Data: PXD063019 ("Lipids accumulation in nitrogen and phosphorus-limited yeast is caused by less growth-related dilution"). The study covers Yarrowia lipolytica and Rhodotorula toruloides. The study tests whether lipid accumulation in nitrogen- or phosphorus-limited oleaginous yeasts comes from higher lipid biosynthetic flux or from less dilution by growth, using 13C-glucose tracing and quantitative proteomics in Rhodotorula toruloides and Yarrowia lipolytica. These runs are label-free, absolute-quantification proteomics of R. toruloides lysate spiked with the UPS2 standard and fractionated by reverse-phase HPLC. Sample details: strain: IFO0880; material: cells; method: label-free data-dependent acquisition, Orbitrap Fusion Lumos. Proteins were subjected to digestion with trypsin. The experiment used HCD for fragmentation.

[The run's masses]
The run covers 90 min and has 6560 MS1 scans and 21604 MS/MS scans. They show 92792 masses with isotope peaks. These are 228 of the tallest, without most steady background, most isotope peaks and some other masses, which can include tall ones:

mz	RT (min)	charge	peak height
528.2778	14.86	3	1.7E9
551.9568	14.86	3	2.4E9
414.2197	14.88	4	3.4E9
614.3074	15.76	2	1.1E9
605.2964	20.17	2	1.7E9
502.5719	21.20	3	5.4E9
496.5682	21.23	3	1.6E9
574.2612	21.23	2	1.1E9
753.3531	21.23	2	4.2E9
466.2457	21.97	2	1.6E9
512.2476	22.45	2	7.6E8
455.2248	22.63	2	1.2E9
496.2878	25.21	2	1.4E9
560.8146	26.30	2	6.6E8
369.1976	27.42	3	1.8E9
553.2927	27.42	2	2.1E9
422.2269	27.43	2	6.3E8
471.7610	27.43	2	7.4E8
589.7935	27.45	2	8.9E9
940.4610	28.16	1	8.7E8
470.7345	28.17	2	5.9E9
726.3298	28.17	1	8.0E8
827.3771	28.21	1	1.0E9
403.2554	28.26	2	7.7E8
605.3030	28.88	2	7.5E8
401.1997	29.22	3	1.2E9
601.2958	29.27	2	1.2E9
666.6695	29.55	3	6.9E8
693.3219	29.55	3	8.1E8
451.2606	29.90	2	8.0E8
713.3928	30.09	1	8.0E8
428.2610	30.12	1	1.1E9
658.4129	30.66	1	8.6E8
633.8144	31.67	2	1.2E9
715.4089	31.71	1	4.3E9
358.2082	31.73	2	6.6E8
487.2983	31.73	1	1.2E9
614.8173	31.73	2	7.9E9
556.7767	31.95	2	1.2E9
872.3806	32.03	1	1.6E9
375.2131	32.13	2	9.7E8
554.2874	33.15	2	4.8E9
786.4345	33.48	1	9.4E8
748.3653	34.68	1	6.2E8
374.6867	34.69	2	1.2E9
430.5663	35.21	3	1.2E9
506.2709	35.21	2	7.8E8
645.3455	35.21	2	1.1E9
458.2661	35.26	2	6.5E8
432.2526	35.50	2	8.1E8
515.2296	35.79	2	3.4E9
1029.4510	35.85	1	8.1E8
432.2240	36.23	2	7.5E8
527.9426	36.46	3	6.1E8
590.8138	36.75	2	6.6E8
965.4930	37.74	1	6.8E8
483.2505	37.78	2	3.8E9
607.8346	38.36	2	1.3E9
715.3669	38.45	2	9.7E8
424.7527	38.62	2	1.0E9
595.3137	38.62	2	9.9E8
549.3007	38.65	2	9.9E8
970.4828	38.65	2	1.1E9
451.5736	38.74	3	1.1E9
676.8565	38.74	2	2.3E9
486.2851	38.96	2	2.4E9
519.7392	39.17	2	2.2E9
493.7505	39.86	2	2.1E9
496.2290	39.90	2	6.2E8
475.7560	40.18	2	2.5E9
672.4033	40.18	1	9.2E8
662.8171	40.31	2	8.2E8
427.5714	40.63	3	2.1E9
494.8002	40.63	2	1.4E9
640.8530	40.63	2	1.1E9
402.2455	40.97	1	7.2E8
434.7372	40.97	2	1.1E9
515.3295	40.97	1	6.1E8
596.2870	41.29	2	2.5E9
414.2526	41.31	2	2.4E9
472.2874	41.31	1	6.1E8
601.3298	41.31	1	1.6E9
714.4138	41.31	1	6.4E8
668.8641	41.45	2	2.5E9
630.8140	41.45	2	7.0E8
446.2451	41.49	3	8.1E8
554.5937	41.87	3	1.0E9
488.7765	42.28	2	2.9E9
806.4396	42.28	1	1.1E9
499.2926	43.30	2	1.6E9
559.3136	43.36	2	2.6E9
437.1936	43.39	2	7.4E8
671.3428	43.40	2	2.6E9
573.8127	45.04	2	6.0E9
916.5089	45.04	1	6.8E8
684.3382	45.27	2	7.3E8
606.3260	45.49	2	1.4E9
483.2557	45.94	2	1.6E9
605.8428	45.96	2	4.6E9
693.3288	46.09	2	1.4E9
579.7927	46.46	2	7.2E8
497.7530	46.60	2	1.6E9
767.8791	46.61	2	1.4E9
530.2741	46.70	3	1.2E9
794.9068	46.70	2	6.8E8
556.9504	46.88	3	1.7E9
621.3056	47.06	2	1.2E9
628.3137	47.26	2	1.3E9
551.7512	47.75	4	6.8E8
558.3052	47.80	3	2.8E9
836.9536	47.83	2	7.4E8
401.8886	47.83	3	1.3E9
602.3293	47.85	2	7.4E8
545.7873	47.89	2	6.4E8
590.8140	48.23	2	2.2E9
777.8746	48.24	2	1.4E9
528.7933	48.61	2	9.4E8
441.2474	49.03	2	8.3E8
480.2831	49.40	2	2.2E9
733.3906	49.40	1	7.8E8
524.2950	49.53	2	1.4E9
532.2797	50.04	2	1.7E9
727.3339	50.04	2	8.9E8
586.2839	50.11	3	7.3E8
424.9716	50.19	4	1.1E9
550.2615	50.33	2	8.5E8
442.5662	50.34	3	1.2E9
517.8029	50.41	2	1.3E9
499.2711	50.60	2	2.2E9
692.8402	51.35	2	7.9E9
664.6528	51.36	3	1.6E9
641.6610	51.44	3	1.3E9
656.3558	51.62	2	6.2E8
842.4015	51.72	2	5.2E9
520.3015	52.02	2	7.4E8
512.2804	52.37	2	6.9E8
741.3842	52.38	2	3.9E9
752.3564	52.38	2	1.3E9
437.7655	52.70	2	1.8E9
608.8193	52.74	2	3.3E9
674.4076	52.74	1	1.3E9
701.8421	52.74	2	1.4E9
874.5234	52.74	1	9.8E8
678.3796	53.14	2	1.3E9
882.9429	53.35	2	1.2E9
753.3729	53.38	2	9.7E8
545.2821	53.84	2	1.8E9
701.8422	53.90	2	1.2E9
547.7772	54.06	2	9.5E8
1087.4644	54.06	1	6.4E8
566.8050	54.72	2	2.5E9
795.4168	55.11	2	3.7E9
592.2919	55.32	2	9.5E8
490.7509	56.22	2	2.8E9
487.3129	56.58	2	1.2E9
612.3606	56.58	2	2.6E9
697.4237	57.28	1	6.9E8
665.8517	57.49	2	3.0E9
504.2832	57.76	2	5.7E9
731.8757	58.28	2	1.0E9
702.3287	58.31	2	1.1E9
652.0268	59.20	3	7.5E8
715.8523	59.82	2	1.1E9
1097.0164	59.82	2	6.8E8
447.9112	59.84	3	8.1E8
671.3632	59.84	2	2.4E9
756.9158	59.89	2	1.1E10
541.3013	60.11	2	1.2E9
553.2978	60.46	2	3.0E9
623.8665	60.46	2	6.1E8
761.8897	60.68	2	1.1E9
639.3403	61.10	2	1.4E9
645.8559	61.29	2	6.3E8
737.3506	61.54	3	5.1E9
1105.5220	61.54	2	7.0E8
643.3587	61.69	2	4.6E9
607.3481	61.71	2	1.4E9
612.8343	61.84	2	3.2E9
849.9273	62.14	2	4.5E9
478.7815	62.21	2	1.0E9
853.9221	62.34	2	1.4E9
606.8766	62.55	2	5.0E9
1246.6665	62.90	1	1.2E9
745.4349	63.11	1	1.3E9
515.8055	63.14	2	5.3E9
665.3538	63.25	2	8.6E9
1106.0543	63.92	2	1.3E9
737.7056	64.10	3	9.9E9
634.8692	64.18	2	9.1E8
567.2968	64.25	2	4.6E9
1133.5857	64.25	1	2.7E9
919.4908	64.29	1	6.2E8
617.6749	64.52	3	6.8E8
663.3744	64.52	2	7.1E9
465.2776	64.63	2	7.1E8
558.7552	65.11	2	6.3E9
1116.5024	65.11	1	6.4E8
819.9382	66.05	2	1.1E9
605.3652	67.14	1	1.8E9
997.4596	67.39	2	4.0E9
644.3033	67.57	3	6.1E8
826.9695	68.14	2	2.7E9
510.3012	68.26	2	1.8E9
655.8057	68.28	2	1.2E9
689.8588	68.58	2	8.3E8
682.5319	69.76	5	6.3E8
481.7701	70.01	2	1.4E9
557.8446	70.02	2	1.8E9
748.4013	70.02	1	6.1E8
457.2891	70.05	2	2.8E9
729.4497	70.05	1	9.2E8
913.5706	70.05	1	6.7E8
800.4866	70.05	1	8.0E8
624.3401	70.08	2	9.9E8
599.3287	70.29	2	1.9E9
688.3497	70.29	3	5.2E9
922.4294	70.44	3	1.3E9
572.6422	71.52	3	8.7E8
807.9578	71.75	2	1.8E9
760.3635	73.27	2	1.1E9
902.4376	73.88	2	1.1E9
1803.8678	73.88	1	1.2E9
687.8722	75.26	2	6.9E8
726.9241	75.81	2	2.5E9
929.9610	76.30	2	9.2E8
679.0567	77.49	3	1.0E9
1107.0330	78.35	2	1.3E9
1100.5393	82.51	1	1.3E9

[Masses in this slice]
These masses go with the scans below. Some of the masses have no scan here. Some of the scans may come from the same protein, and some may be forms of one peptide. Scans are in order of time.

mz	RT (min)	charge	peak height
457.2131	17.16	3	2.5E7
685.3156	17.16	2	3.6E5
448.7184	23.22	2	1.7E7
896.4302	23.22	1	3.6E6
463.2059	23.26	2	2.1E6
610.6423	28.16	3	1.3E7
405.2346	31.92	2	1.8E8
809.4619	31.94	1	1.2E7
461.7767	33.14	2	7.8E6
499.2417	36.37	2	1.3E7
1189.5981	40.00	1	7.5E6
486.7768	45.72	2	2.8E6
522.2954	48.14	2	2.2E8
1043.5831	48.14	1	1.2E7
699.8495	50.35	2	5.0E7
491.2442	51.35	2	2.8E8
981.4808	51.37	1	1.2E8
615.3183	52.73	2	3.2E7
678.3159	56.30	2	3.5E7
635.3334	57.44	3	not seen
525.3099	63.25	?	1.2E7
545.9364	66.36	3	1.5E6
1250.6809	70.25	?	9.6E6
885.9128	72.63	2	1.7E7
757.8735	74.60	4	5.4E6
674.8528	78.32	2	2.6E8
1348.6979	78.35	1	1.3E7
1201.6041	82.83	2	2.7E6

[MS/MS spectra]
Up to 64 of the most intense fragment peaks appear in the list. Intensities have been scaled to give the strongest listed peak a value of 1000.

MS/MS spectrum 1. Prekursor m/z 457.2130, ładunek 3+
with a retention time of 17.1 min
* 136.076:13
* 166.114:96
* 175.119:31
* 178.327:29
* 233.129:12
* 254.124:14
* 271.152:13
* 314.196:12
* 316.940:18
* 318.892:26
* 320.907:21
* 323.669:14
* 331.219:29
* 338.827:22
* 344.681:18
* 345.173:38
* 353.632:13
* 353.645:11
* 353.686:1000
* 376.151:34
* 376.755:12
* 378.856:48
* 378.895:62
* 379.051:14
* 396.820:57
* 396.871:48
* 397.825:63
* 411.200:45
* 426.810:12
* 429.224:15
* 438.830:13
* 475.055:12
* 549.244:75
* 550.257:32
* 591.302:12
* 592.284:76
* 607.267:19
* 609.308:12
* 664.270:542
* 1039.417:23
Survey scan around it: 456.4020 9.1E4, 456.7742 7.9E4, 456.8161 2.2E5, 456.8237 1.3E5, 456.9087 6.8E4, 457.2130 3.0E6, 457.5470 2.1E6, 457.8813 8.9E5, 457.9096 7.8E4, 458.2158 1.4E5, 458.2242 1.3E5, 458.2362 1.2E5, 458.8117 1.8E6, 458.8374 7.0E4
Interpreted peaks: 136.076 [Y immonium] | 166.114 [y2^2] | 175.119 [y1] | 254.124 [b3-17] | 271.152 [b3] | 314.196 [y2-17] | 331.219 [y2] | 344.681 [y5-18^2] | 345.173 [y5-17^2] | 353.686 [y5^2] | 376.151 [DPY internal] | 411.200 [y6^2] | 429.224 [y3-17] | 549.244 [b5] | 591.302 [y4-18] | 592.284 [y4-17] | 609.308 [y4] | 664.270 [b6] | 1039.417 [b9]
Peptide: GGRYDDPYDRR, 99%

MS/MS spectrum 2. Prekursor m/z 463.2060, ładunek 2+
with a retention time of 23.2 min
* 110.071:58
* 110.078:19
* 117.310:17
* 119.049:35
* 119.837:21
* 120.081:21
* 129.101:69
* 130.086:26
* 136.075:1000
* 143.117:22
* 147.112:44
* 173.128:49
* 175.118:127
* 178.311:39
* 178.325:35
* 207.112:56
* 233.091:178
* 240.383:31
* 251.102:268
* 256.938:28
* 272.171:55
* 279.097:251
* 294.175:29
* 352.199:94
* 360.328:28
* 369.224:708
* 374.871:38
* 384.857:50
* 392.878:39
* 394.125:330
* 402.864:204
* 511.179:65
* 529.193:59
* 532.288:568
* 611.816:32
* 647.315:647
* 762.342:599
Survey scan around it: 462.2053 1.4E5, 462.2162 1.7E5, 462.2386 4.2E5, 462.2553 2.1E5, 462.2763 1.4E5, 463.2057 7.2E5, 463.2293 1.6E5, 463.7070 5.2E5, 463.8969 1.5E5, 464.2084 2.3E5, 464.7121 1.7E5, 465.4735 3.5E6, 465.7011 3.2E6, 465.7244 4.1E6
Interpreted peaks: 136.075 [Y immonium] | 175.118 [y1] | 251.102 [a2] | 272.171 [y2] | 279.097 [b2] | 352.199 [y3-17] | 369.224 [y3] | 394.125 [b3] | 532.288 [y4] | 647.315 [y5] | 762.342 [y6]
Peptide: YDDYPPR, 99%

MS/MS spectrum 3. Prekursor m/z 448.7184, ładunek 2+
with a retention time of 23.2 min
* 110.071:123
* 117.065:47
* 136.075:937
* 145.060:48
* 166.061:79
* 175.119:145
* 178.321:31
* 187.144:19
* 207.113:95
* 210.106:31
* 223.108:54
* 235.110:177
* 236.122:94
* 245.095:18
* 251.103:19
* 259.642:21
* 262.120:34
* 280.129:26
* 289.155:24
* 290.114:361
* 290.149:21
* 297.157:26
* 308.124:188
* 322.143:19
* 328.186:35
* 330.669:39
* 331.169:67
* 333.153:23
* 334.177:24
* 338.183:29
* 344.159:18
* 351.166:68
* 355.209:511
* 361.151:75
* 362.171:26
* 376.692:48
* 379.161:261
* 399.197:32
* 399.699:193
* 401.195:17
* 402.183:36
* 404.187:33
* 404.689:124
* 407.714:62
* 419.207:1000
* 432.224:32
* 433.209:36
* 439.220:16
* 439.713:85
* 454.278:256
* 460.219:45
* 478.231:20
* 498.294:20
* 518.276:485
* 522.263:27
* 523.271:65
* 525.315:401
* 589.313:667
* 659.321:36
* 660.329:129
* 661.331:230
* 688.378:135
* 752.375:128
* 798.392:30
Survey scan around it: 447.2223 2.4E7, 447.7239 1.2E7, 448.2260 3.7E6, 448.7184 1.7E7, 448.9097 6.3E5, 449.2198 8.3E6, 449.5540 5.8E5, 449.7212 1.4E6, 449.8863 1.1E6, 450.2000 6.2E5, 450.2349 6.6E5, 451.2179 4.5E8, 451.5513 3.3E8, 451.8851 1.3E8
Interpreted peaks: 117.065 [a2] | 136.075 [Y immonium] | 145.060 [b2] | 175.119 [y1] | 207.113 [YA-28 internal] | 223.108 [SY-28 internal] | 235.110 [YA internal] | 245.095 [PM(ox) internal] | 251.103 [SY internal] | 259.642 [y4^2] | 280.129 [a3] | 290.114 [b3-18] | 308.124 [b3] | 334.177 [YAV internal] | 351.166 [a4] | 355.209 [y3-64] | 361.151 [b4-18] | 376.692 [y6^2] | 379.161 [b4] | 401.195 [y3-18] | 402.183 [y3-17] | 419.207 [y3] | 439.713 [parent-18^2] | 454.278 [y4-64] | 460.219 [b5-18] | 478.231 [b5] | 518.276 [y4] | 525.315 [y5-64] | 589.313 [y5] | 688.378 [y6-64] | 752.375 [y6]
Peptide: GSYAVPM(ox)R, 99%

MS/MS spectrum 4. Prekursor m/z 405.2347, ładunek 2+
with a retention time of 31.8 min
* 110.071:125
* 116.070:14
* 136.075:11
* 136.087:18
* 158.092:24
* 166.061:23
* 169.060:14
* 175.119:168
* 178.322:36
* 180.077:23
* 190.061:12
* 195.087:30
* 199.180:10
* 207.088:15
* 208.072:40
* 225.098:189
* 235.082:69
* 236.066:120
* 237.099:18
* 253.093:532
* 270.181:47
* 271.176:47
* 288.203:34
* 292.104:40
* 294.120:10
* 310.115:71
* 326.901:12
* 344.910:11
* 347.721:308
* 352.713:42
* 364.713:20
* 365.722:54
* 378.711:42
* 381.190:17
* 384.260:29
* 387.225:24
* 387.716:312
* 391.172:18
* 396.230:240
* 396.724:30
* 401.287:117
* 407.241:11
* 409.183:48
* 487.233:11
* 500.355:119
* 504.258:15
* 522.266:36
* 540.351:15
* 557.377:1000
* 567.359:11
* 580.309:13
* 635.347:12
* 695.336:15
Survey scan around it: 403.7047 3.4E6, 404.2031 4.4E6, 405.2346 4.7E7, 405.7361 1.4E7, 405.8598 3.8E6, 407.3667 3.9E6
Interpreted peaks: 110.071 [H immonium] | 158.092 [y1-17] | 175.119 [y1] | 195.087 [HG internal] | 225.098 [a2] | 235.082 [b2-18] | 253.093 [b2] | 270.181 [GVL internal] | 271.176 [y2-17] | 288.203 [y2] | 292.104 [b3-18] | 310.115 [b3] | 347.721 [y6^2] | 381.190 [a4] | 384.260 [y3-17] | 391.172 [b4-18] | 396.230 [parent-18^2] | 396.724 [parent-17^2] | 401.287 [y3] | 407.241 [HGVL internal] | 409.183 [b4] | 500.355 [y4] | 504.258 [b5-18] | 522.266 [b5] | 540.351 [y5-17] | 557.377 [y5] | 635.347 [b6]
Peptide: DHGVLIR, 99%

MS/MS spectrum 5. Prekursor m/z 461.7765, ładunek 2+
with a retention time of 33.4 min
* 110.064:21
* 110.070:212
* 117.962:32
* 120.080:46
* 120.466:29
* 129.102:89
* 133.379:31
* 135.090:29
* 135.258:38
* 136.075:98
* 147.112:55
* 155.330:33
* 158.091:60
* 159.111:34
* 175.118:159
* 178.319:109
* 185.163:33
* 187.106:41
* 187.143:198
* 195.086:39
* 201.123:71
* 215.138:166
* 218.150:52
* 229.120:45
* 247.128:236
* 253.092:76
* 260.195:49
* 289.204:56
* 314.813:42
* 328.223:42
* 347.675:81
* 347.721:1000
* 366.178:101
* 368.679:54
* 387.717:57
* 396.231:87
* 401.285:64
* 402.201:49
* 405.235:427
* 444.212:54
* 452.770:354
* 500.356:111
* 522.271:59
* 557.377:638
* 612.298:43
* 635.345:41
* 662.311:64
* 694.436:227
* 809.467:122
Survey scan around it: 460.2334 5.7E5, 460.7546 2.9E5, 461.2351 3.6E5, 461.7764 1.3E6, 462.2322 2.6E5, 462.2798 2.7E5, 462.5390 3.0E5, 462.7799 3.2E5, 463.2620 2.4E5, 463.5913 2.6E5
Relative to scan 4, the neutral mass is about 113.08 Da heavier. The peaks in common include that scan's y1, y3, y4, y5 and y6^2. Shifted by that mass: scan 4's b2 to 366.178 (b3 here), b4 to 522.271 (b5 here), b5 to 635.345 (b6 here).
Interpreted peaks: 110.070 [H immonium] | 158.091 [y1-17] | 175.118 [y1] | 195.086 [HG internal] | 201.123 [a2] | 229.120 [b2] | 253.092 [DH internal] | 347.721 [y6^2] | 366.178 [b3] | 396.231 [y7-18^2] | 401.285 [y3] | 405.235 [y7^2] | 452.770 [parent-18^2] | 500.356 [y4] | 522.271 [b5] | 557.377 [y5] | 635.345 [b6] | 694.436 [y6] | 809.467 [y7]
Peptide: IDHGVLIR, 99%

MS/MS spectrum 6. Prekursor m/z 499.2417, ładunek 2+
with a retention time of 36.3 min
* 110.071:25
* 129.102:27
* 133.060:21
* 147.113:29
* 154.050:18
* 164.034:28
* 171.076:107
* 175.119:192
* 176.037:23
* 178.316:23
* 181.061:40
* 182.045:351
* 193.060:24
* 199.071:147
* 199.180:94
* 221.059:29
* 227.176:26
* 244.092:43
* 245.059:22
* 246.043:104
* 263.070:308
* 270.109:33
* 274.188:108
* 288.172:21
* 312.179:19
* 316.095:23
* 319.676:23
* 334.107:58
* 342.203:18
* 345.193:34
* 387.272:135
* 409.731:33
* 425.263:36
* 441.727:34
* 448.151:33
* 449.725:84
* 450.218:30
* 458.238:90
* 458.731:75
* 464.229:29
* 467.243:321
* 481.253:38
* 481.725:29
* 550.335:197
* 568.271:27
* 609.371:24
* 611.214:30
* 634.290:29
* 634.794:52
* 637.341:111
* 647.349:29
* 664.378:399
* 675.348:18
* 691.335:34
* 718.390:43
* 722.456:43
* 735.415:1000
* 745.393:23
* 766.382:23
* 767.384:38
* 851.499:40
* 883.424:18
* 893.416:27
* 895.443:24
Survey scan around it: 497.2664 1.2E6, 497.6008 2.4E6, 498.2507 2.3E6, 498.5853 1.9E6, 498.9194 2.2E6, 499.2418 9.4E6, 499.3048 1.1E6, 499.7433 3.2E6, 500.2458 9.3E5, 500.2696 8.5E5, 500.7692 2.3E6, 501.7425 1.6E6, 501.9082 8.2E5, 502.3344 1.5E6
Interpreted peaks: 175.119 [y1] | 199.071 [b2-64] | 245.059 [b2-18] | 263.070 [b2] | 270.109 [b3-64] | 274.188 [y2] | 316.095 [b3-18] | 334.107 [b3] | 387.272 [y3] | 409.731 [y7-64^2] | 441.727 [y7^2] | 448.151 [b4] | 467.243 [parent-64^2] | 550.335 [y4] | 611.214 [b5] | 647.349 [y5-17] | 664.378 [y5] | 718.390 [y6-17] | 735.415 [y6]
Peptide: DM(ox)ANYLVR, 99%
Further peaks fit a co-eluting peptide: LLDQEQEPDLHR, 3+, precursor 498.25. Ions: 227.176 [b2] | 312.179 [y2] | 342.203 [b3] | 425.263 [y3] | 637.341 [y5] | 766.382 [y6]

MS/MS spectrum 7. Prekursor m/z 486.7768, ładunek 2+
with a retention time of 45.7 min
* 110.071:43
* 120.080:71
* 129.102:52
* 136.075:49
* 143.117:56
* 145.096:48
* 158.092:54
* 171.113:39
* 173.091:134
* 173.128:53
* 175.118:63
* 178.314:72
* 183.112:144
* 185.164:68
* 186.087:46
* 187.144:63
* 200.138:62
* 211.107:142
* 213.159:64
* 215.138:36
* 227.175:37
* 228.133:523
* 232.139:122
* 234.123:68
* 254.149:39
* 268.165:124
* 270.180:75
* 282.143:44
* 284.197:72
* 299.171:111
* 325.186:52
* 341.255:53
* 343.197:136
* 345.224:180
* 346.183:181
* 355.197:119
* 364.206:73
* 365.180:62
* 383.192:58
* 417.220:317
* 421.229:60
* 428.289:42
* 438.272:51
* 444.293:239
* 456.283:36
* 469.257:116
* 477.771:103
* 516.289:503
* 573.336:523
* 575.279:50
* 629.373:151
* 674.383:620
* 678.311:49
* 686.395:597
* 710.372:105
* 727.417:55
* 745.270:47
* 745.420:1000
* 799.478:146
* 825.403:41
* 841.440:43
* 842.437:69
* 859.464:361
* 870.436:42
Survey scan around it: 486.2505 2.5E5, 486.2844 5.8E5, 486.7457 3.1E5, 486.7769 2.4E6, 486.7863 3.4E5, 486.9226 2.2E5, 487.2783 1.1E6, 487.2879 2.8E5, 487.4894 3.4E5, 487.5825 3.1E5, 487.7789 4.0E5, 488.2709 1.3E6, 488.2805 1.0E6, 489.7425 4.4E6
Interpreted peaks: 143.117 [LG-28 internal] | 145.096 [AT-28 internal] | 158.092 [y1-17] | 171.113 [LG internal] | 173.091 [AT internal] | 175.118 [y1] | 185.164 [VL-28 internal] | 186.087 [NA internal] | 200.138 [a2] | 211.107 [b2-17] | 213.159 [VL internal] | 228.133 [b2] | 232.139 [y2] | 270.180 [VLG internal] | 282.143 [b3-17] | 299.171 [b3] | 345.224 [y3] | 364.206 [y7-18^2] | 383.192 [b4-17] | 421.229 [y8-18^2] | 444.293 [y4] | 477.771 [parent-18^2] | 573.336 [y5] | 674.383 [y6] | 727.417 [y7-18] | 745.420 [y7] | 842.437 [y8-17] | 859.464 [y8]
Peptide: LNATEVLGR, 99%

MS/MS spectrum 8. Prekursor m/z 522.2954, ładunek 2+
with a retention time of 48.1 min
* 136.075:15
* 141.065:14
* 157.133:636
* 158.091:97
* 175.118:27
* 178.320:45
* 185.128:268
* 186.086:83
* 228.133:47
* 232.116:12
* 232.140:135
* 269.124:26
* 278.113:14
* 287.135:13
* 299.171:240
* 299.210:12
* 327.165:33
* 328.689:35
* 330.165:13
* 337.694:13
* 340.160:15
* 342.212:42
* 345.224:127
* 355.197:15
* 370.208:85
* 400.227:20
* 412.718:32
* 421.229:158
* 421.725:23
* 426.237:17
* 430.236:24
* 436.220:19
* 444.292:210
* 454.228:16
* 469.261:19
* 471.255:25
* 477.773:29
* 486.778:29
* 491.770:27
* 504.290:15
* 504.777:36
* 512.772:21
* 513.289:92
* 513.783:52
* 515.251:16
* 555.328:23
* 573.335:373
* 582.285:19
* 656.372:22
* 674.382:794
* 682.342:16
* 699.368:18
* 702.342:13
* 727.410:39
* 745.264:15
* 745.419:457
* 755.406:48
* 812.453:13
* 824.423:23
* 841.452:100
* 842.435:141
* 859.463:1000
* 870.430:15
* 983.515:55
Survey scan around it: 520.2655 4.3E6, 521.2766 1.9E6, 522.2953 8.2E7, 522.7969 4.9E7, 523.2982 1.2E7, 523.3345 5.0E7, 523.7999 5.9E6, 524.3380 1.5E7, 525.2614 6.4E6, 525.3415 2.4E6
Compared with scan 7, this peptide measures about 71.04 Da heavier. Recurring here: that scan's y1, y2, y3, y4, y5, y6, y7 and y8. Shifted by that mass: scan 7's b2 to 299.171 (b3 here), b3 to 370.208 (b4 here).
Interpreted peaks: 157.133 [a2] | 158.091 [y1-17] | 175.118 [y1] | 185.128 [b2] | 186.086 [NA internal] | 228.133 [LN internal] | 232.140 [y2] | 269.124 [NAT-18 internal] | 287.135 [NAT internal] | 299.171 [b3] | 328.689 [y6-18^2] | 330.165 [TEV internal] | 337.694 [y6^2] | 342.212 [a4] | 345.224 [y3] | 370.208 [b4] | 421.229 [y8-18^2] | 421.725 [y8-17^2] | 430.236 [y8^2] | 444.292 [y4] | 454.228 [b5-17] | 471.255 [b5] | 477.773 [y9-18^2] | 486.778 [y9^2] | 513.289 [parent-18^2] | 513.783 [parent-17^2] | 555.328 [y5-18] | 573.335 [y5] | 582.285 [b6-18] | 656.372 [y6-18] | 674.382 [y6] | 682.342 [b7-17] | 699.368 [b7] | 727.410 [y7-18] | 745.419 [y7] | 812.453 [b8] | 841.452 [y8-18] | 842.435 [y8-17] | 859.463 [y8]
Peptide: ALNATEVLGR, 99%

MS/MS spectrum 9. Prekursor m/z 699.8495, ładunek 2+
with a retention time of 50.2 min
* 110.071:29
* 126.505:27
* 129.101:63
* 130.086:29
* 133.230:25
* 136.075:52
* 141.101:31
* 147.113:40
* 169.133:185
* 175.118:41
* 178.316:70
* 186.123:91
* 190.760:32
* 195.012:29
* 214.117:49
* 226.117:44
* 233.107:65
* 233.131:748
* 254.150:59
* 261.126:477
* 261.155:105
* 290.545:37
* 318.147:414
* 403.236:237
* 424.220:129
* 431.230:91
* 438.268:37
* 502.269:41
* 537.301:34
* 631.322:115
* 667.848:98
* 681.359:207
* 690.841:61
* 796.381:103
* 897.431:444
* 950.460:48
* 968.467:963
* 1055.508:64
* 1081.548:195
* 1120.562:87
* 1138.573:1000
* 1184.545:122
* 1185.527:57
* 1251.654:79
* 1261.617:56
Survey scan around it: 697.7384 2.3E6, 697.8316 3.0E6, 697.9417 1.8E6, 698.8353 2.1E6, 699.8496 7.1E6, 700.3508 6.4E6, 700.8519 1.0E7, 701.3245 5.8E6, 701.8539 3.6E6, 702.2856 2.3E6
Interpreted peaks: 129.101 [y1-18] | 130.086 [y1-17] | 136.075 [Y immonium] | 147.113 [y1] | 233.131 [a2] | 254.150 [b3-64] | 261.126 [b2] | 261.155 [y2] | 318.147 [b3] | 403.236 [a4] | 424.220 [y3] | 431.230 [b4] | 438.268 [b5-64] | 502.269 [b5] | 537.301 [y4] | 667.848 [parent-64^2] | 681.359 [y6] | 690.841 [parent-18^2] | 796.381 [y7] | 897.431 [y8] | 950.460 [y9-18] | 968.467 [y9] | 1081.548 [y10] | 1120.562 [y11-18] | 1138.573 [y11] | 1251.654 [y12]
Peptide: M(ox)IGIATDGSLYNK, 99%

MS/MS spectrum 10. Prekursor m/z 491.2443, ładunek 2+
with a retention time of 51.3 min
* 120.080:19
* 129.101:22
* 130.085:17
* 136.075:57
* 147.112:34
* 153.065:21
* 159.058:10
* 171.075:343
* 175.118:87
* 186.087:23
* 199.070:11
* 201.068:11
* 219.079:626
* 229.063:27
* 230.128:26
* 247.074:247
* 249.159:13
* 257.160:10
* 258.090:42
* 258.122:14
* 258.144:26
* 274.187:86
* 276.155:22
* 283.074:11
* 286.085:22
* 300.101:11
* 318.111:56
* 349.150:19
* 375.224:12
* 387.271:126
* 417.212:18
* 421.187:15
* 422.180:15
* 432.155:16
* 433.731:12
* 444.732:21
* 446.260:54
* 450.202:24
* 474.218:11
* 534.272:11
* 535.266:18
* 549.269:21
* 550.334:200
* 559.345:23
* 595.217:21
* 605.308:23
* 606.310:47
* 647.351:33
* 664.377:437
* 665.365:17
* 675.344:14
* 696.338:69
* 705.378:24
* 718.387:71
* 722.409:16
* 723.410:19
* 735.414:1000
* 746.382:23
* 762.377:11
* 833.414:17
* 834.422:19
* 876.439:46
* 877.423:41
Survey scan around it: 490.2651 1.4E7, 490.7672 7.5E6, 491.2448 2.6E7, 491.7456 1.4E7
Against scan 6, this peptide measures about 15.99 Da lighter. Recurring here: that scan's y1, y2, y3, y4, y5 and y6. Moved by the same mass, divided by the ion's charge: that scan's b2 to 247.074, b3 to 318.111, b4 to 432.155, b5 to 595.217, y7^2 to 433.731.
Interpreted peaks: 136.075 [Y immonium] | 175.118 [y1] | 186.087 [AN internal] | 219.079 [a2] | 229.063 [b2-18] | 247.074 [b2] | 257.160 [y2-17] | 274.187 [y2] | 300.101 [b3-18] | 318.111 [b3] | 349.150 [ANY internal] | 387.271 [y3] | 432.155 [b4] | 433.731 [y7^2] | 550.334 [y4] | 595.217 [b5] | 647.351 [y5-17] | 664.377 [y5] | 718.387 [y6-17] | 735.414 [y6]
Peptide: DMANYLVR, 99%

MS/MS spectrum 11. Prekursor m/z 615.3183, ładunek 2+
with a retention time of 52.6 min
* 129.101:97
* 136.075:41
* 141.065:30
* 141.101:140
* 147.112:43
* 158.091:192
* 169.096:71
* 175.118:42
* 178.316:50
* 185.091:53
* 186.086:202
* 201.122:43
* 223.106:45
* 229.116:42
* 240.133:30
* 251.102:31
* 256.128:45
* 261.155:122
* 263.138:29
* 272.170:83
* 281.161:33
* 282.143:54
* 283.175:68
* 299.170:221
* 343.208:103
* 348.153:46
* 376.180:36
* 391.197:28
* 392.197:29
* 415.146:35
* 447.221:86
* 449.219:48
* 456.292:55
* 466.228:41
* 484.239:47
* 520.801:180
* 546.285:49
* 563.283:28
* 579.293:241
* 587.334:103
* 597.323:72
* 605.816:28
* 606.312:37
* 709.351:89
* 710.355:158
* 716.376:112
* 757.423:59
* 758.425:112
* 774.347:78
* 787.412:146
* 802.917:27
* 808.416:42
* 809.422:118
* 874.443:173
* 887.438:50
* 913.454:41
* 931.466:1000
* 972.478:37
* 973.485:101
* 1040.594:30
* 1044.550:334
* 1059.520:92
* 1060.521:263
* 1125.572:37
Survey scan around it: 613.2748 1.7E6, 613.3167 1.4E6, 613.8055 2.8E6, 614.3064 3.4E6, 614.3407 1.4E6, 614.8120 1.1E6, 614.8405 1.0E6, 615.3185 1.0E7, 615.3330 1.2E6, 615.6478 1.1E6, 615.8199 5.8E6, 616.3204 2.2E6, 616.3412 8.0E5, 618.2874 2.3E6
Interpreted peaks: 141.101 [AP-28 internal] | 158.091 [a2] | 169.096 [AP internal] | 175.118 [y1] | 186.086 [b2] | 272.170 [y2] | 281.161 [b3-18] | 282.143 [b3-17] | 299.170 [b3] | 343.208 [y3] | 456.292 [y4] | 466.228 [y9^2] | 587.334 [y5] | 606.312 [parent-18^2] | 716.376 [y6] | 774.347 [b8] | 787.412 [y7] | 874.443 [y8] | 887.438 [b9] | 913.454 [y9-18] | 931.466 [y9] | 1044.550 [y10]
Peptide: NALGSAEMLAPR, 99%

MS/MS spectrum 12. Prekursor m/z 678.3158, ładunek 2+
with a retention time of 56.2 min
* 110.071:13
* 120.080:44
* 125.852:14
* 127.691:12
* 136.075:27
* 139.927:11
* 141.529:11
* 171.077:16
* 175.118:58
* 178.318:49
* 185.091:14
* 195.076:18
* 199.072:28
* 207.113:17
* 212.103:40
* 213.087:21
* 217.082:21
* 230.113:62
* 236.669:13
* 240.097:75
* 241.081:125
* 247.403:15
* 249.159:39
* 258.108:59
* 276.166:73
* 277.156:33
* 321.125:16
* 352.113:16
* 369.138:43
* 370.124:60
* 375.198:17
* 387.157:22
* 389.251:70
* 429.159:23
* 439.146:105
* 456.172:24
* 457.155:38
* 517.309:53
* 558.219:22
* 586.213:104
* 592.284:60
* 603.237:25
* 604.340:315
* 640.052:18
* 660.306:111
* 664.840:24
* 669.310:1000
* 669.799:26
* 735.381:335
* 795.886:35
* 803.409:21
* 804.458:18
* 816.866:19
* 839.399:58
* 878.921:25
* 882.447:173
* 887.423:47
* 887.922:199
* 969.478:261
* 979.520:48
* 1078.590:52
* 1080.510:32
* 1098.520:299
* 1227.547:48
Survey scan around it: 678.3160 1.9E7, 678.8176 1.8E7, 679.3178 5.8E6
Interpreted peaks: 120.080 [F immonium] | 175.118 [y1] | 199.072 [ES-18 internal] | 217.082 [ES internal] | 230.113 [a2] | 240.097 [b2-18] | 241.081 [b2-17] | 258.108 [b2] | 276.166 [y2] | 369.138 [b3-18] | 370.124 [b3-17] | 389.251 [y3] | 456.172 [b4-18] | 457.155 [b4-17] | 517.309 [y4] | 603.237 [b5-18] | 604.340 [y5] | 669.310 [parent-18^2] | 669.799 [parent-17^2] | 735.381 [y6] | 882.447 [y7] | 969.478 [y8] | 1080.510 [y9-18] | 1098.520 [y9]
Peptide: QEESFMSQLTR, 99%

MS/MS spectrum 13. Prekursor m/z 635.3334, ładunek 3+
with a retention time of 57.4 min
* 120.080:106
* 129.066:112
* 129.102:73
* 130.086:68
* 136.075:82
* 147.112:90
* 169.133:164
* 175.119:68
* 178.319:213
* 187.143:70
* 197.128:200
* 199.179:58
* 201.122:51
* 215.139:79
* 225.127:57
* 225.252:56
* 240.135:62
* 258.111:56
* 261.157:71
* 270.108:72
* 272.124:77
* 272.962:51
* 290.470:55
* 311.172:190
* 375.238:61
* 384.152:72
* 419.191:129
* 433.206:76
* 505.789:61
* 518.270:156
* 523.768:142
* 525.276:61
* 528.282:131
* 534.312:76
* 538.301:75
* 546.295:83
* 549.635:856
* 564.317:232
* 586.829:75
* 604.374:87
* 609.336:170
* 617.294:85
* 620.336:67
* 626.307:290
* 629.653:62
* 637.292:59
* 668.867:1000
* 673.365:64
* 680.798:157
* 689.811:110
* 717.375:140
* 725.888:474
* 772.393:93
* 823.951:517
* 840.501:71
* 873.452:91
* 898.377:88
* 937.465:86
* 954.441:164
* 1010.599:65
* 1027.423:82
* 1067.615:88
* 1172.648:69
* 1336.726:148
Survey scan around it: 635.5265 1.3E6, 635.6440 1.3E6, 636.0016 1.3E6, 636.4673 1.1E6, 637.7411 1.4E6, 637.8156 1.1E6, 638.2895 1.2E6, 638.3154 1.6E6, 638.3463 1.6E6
Interpreted peaks: 129.066 [b2] | 129.102 [y1-18] | 130.086 [y1-17] | 147.112 [y1] | 258.111 [b3] | 270.108 [PGN(deam) internal] | 311.172 [PVN internal] | 384.152 [NPGN(deam) internal] | 534.312 [y10^2] | 549.635 [y16^3] | 604.374 [y6] | 620.336 [y12^2] | 629.653 [parent-17^3] | 668.867 [y13^2] | 717.375 [y14-17^2] | 725.888 [y14^2] | 823.951 [y16^2] | 840.501 [y8] | 1067.615 [y10] | 1336.726 [y13]
Peptide: GAEPVNPGN(deam)NLHVSGLSLK, 90% / GAEPVNPGNN(deam)LHVSGLSLK, 5%
Localization is not certain.

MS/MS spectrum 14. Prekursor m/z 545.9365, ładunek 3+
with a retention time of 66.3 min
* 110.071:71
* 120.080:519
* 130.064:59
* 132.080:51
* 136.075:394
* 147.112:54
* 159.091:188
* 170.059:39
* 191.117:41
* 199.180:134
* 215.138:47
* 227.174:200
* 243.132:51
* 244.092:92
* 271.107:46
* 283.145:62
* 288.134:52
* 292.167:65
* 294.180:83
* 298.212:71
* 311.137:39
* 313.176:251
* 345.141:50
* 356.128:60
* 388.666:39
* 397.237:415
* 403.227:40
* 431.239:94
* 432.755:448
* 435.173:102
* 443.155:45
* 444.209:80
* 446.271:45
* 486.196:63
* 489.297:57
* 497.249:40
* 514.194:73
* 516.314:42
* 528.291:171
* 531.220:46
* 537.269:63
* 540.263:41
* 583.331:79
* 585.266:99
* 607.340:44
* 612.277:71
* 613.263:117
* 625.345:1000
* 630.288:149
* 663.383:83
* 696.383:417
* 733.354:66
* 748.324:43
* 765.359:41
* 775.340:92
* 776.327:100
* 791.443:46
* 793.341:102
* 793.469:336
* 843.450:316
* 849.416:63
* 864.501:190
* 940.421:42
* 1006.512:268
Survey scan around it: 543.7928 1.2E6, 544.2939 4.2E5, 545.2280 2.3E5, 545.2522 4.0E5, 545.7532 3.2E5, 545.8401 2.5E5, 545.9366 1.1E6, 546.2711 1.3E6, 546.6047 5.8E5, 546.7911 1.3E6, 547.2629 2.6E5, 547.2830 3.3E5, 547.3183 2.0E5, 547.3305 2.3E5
Interpreted peaks: 110.071 [H immonium] | 120.080 [F immonium] | 136.075 [Y immonium] | 147.112 [y1] | 159.091 [W immonium] | 244.092 [GDA internal] | 283.145 [YF-28 internal] | 288.134 [b2] | 294.180 [y2] | 311.137 [YF internal] | 313.176 [y5^2] | 345.141 [TGDA internal] | 431.239 [y3] | 528.291 [y4] | 531.220 [b5] | 540.263 [parent-17^3] | 612.277 [b6-18] | 625.345 [y5] | 630.288 [b6] | 696.383 [y6] | 775.340 [b7-18] | 843.450 [y7] | 940.421 [b8] | 1006.512 [y8]
Peptide: WTGDAVYFAPPHFK, 99%

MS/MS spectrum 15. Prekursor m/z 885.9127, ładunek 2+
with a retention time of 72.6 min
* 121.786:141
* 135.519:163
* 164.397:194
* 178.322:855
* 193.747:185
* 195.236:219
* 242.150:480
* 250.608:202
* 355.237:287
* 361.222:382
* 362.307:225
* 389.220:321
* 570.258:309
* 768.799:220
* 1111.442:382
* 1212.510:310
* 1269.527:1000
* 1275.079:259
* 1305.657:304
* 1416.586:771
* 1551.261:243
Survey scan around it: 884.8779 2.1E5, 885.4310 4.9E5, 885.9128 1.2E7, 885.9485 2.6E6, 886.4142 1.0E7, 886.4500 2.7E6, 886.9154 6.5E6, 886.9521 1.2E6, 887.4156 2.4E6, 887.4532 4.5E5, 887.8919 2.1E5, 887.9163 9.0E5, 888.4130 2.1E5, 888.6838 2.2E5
Interpreted peaks: 242.150 [b3] | 355.237 [b4] | 570.258 [y4] | 1111.442 [y9] | 1212.510 [y10] | 1269.527 [y11] | 1416.586 [y12]
Peptide: AGIIFGTGC(nem)NAAYMEK, 90%

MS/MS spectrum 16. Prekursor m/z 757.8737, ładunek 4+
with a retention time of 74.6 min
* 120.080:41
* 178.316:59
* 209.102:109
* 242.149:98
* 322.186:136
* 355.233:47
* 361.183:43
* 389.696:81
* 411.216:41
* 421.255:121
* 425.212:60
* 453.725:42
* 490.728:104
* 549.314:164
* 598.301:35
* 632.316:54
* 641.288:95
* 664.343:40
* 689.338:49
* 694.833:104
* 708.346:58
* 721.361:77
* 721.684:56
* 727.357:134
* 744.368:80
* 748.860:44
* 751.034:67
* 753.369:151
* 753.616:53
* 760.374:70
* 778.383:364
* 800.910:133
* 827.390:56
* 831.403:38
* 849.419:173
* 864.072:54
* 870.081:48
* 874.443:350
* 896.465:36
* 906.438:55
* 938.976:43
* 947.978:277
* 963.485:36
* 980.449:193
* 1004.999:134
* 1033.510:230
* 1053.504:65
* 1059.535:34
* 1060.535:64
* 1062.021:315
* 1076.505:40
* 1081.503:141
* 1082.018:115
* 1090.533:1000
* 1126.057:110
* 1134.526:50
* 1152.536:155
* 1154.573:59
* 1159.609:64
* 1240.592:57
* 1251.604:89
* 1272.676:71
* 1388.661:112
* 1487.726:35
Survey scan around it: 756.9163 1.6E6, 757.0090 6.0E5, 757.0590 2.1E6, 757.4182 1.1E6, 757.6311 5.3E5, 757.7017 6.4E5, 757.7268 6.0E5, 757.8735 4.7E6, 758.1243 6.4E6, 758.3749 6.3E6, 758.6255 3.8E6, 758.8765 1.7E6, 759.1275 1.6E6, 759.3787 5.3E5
Interpreted peaks: none made
Peptide: unidentified

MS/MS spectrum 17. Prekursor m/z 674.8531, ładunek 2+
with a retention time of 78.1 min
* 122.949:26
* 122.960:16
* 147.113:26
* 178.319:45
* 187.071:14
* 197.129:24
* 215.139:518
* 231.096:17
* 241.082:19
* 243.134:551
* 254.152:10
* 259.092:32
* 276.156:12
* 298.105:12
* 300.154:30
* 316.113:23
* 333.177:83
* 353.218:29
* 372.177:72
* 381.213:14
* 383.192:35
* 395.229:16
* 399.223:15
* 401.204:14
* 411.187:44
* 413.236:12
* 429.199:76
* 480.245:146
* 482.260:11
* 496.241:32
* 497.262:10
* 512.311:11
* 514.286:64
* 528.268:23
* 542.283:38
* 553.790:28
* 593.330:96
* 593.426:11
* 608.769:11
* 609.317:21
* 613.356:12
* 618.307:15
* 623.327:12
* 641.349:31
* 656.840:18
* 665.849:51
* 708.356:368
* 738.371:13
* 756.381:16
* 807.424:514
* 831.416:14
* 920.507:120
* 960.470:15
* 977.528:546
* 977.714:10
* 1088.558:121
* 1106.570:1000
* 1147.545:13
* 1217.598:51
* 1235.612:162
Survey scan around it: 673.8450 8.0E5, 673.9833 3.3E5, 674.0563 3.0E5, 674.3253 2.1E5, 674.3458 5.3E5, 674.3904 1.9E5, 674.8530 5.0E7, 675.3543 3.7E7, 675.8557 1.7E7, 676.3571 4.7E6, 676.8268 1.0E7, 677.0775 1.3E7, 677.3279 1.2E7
Interpreted peaks: 147.113 [y1] | 187.071 [EG internal] | 215.139 [a2] | 231.096 [EE-28 internal] | 241.082 [EE-18 internal] | 243.134 [b2] | 259.092 [EE internal] | 276.156 [y2] | 298.105 [EEG-18 internal] | 300.154 [EGL internal] | 316.113 [EEG internal] | 333.177 [y3] | 372.177 [b3] | 399.223 [EGLV internal] | 401.204 [a4] | 411.187 [b4-18] | 429.199 [b4] | 480.245 [y4] | 514.286 [a5] | 542.283 [b5] | 553.790 [y10^2] | 593.330 [y5] | 613.356 [a6] | 618.307 [y11^2] | 641.349 [b6] | 665.849 [parent-18^2] | 708.356 [y6] | 738.371 [b7-18] | 756.381 [b7] | 807.424 [y7] | 920.507 [y8] | 977.528 [y9] | 1088.558 [y10-18] | 1106.570 [y10] | 1217.598 [y11-18] | 1235.612 [y11]
Peptide: LEEGLVDIFGEK, 99%

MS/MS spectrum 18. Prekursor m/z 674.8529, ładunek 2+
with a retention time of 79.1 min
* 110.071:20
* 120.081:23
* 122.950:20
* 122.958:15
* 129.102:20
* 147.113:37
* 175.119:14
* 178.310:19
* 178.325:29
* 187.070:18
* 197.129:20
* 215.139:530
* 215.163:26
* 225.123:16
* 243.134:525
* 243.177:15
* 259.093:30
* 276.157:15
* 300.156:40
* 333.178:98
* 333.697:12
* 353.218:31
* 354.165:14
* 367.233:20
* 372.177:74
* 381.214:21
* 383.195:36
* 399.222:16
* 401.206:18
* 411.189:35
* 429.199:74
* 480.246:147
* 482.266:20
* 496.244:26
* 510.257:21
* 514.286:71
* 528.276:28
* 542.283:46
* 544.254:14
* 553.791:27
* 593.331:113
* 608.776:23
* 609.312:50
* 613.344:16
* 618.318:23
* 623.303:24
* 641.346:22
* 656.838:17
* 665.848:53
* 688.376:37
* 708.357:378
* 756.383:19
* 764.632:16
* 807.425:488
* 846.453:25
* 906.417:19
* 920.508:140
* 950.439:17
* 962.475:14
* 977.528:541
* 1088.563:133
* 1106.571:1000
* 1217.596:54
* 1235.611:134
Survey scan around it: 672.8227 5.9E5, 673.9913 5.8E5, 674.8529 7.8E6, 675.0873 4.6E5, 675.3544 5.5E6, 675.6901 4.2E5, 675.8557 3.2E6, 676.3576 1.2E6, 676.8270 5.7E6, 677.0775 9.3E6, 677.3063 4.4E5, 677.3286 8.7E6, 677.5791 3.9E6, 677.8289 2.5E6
The same precursor as scan 17. Shared peaks include that scan's y6, y7, y8, y9, y10, y10^2, y11 and y11^2.
Interpreted peaks: 120.081 [F immonium] | 129.102 [y1-18] | 147.113 [y1] | 187.070 [EG internal] | 215.139 [a2] | 225.123 [b2-18] | 243.134 [b2] | 259.093 [EE internal] | 276.157 [y2] | 300.156 [EGL internal] | 333.178 [y3] | 354.165 [b3-18] | 372.177 [b3] | 399.222 [EGLV internal] | 401.206 [a4] | 411.189 [b4-18] | 429.199 [b4] | 480.246 [y4] | 514.286 [a5] | 542.283 [b5] | 553.791 [y10^2] | 593.331 [y5] | 609.312 [y11-18^2] | 618.318 [y11^2] | 641.346 [b6] | 665.848 [parent-18^2] | 708.357 [y6] | 756.383 [b7] | 807.425 [y7] | 920.508 [y8] | 977.528 [y9] | 1088.563 [y10-18] | 1106.571 [y10] | 1217.596 [y11-18] | 1235.611 [y11]
Peptide: LEEGLVDIFGEK, 99%

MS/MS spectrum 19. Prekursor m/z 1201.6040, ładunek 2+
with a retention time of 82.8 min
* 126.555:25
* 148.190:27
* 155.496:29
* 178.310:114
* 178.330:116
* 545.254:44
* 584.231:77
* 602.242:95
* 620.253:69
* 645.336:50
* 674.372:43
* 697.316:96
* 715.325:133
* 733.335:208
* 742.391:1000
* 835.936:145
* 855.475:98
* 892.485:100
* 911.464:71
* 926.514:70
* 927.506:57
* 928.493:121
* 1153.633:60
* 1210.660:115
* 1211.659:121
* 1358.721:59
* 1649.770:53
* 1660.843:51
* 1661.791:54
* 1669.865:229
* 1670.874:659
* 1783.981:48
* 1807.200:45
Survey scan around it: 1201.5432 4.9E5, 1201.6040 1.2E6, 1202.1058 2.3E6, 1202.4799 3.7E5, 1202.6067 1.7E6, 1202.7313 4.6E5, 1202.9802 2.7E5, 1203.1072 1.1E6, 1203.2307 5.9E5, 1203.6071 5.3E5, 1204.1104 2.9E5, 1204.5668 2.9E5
Interpreted peaks: 602.242 [b7-18] | 620.253 [b7] | 645.336 [y7] | 715.325 [b8-18] | 733.335 [b8] | 742.391 [y8] | 855.475 [y9] | 926.514 [y10] | 927.506 [y20^2] | 1153.633 [y13] | 1210.660 [y14] | 1211.659 [y14 iso1] | 1660.843 [b18] | 1669.865 [y18]
Peptide: STDTGSALPTNFGGGLALPPMGAAAK, 90%

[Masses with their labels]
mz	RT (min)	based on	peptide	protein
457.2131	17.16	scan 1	GGRYDDPYDRR	BY PROTMAP: gi|472582411|gb|EMS20097.1| transformer-SR ribonucleoprotein [Rhodosporidium toruloides NP11] gi|647402461|emb|CDR48717.1| RHTO0S19e03136g1_1 [Rhodosporidium toruloides] (A0A0K3CLN8)
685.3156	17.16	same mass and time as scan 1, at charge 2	GGRYDDPYDRR	BY PROTMAP: gi|472582411|gb|EMS20097.1| transformer-SR ribonucleoprotein [Rhodosporidium toruloides NP11] gi|647402461|emb|CDR48717.1| RHTO0S19e03136g1_1 [Rhodosporidium toruloides] (A0A0K3CLN8)
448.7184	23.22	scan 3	GSYAVPM(ox)R	BY PROTMAP: gi|472582411|gb|EMS20097.1| transformer-SR ribonucleoprotein [Rhodosporidium toruloides NP11] gi|647402461|emb|CDR48717.1| RHTO0S19e03136g1_1 [Rhodosporidium toruloides] (A0A0K3CLN8)
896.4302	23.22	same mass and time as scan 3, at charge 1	GSYAVPM(ox)R	BY PROTMAP: gi|472582411|gb|EMS20097.1| transformer-SR ribonucleoprotein [Rhodosporidium toruloides NP11] gi|647402461|emb|CDR48717.1| RHTO0S19e03136g1_1 [Rhodosporidium toruloides] (A0A0K3CLN8)
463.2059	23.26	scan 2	YDDYPPR	BY PROTMAP: gi|472582411|gb|EMS20097.1| transformer-SR ribonucleoprotein [Rhodosporidium toruloides NP11] gi|647402461|emb|CDR48717.1| RHTO0S19e03136g1_1 [Rhodosporidium toruloides] (A0A0K3CLN8)
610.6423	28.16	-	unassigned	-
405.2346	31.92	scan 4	DHGVLIR	Phosphotransferase (A0A0K3C5R0)
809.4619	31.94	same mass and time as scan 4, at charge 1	DHGVLIR	Phosphotransferase (A0A0K3C5R0)
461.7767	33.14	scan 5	IDHGVLIR	Phosphotransferase (A0A0K3C5R0)
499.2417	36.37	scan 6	DM(ox)ANYLVR	Phosphotransferase (A0A0K3C5R0)
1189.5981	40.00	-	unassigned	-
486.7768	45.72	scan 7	LNATEVLGR	BY PROTMAP: gi|472582411|gb|EMS20097.1| transformer-SR ribonucleoprotein [Rhodosporidium toruloides NP11] gi|647402461|emb|CDR48717.1| RHTO0S19e03136g1_1 [Rhodosporidium toruloides] (A0A0K3CLN8)
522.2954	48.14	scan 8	ALNATEVLGR	BY PROTMAP: gi|472582411|gb|EMS20097.1| transformer-SR ribonucleoprotein [Rhodosporidium toruloides NP11] gi|647402461|emb|CDR48717.1| RHTO0S19e03136g1_1 [Rhodosporidium toruloides] (A0A0K3CLN8)
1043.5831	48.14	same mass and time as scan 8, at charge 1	ALNATEVLGR	BY PROTMAP: gi|472582411|gb|EMS20097.1| transformer-SR ribonucleoprotein [Rhodosporidium toruloides NP11] gi|647402461|emb|CDR48717.1| RHTO0S19e03136g1_1 [Rhodosporidium toruloides] (A0A0K3CLN8)
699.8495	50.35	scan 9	M(ox)IGIATDGSLYNK	Phosphotransferase (A0A0K3C5R0)
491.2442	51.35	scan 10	DMANYLVR	Phosphotransferase (A0A0K3C5R0)
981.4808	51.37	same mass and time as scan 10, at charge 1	DMANYLVR	Phosphotransferase (A0A0K3C5R0)
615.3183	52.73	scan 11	NALGSAEMLAPR	Atypical/TAF1 protein kinase (A0A0K3C6A7)
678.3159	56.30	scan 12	QEESFMSQLTR	Proteophosphoglycan ppg4 (A0A0K3C9B8)
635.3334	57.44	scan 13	GAEPVNPGN(deam)NLHVSGLSLK (site uncertain)	BY PROTMAP: gi|472582411|gb|EMS20097.1| transformer-SR ribonucleoprotein [Rhodosporidium toruloides NP11] gi|647402461|emb|CDR48717.1| RHTO0S19e03136g1_1 [Rhodosporidium toruloides] (A0A0K3CLN8)
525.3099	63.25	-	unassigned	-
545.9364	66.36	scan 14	WTGDAVYFAPPHFK	Proteophosphoglycan ppg4 (A0A0K3C9B8)
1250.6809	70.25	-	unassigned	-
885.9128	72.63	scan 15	AGIIFGTGC(nem)NAAYMEK	Phosphotransferase (A0A0K3C5R0)
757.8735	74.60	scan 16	unassigned	-
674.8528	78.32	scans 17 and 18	LEEGLVDIFGEK	Phosphotransferase (A0A0K3C5R0)
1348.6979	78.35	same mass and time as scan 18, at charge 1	LEEGLVDIFGEK	Phosphotransferase (A0A0K3C5R0)
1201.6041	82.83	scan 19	STDTGSALPTNFGGGLALPPMGAAAK	Atypical/TAF1 protein kinase (A0A0K3C6A7)

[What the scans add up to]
- Scans 1, 2, 3, 7, 8 and 13: 6 peptides of BY PROTMAP: gi|472582411|gb|EMS20097.1| transformer-SR ribonucleoprotein [Rhodosporidium toruloides NP11] gi|647402461|emb|CDR48717.1| RHTO0S19e03136g1_1 [Rhodosporidium toruloides] (FGENESH: predicted gene_13.265, A0A0K3CLN8). These scans cover residues 53-71, 121-130, 188-198, 210-216 and 225-232 of its 265 residues.
- Scans 4, 5, 6, 9, 10, 15, 17 and 18: 6 peptides of Phosphotransferase (FGENESH: predicted gene_2.69, A0A0K3C5R0). These scans cover residues 59-66, 207-214, 269-284, 458-470 and 478-489 of its 525 residues.
- Scans 11 and 19: 2 peptides of Atypical/TAF1 protein kinase (FGENESH: predicted gene_1.38, A0A0K3C6A7). These scans cover residues 383-394 and 1064-1089 of its 1147 residues.
- Scans 12 and 14: 2 peptides of Proteophosphoglycan ppg4 (FGENESH: predicted gene_2.508, A0A0K3C9B8). These scans cover residues 48-61 and 530-540 of its 624 residues.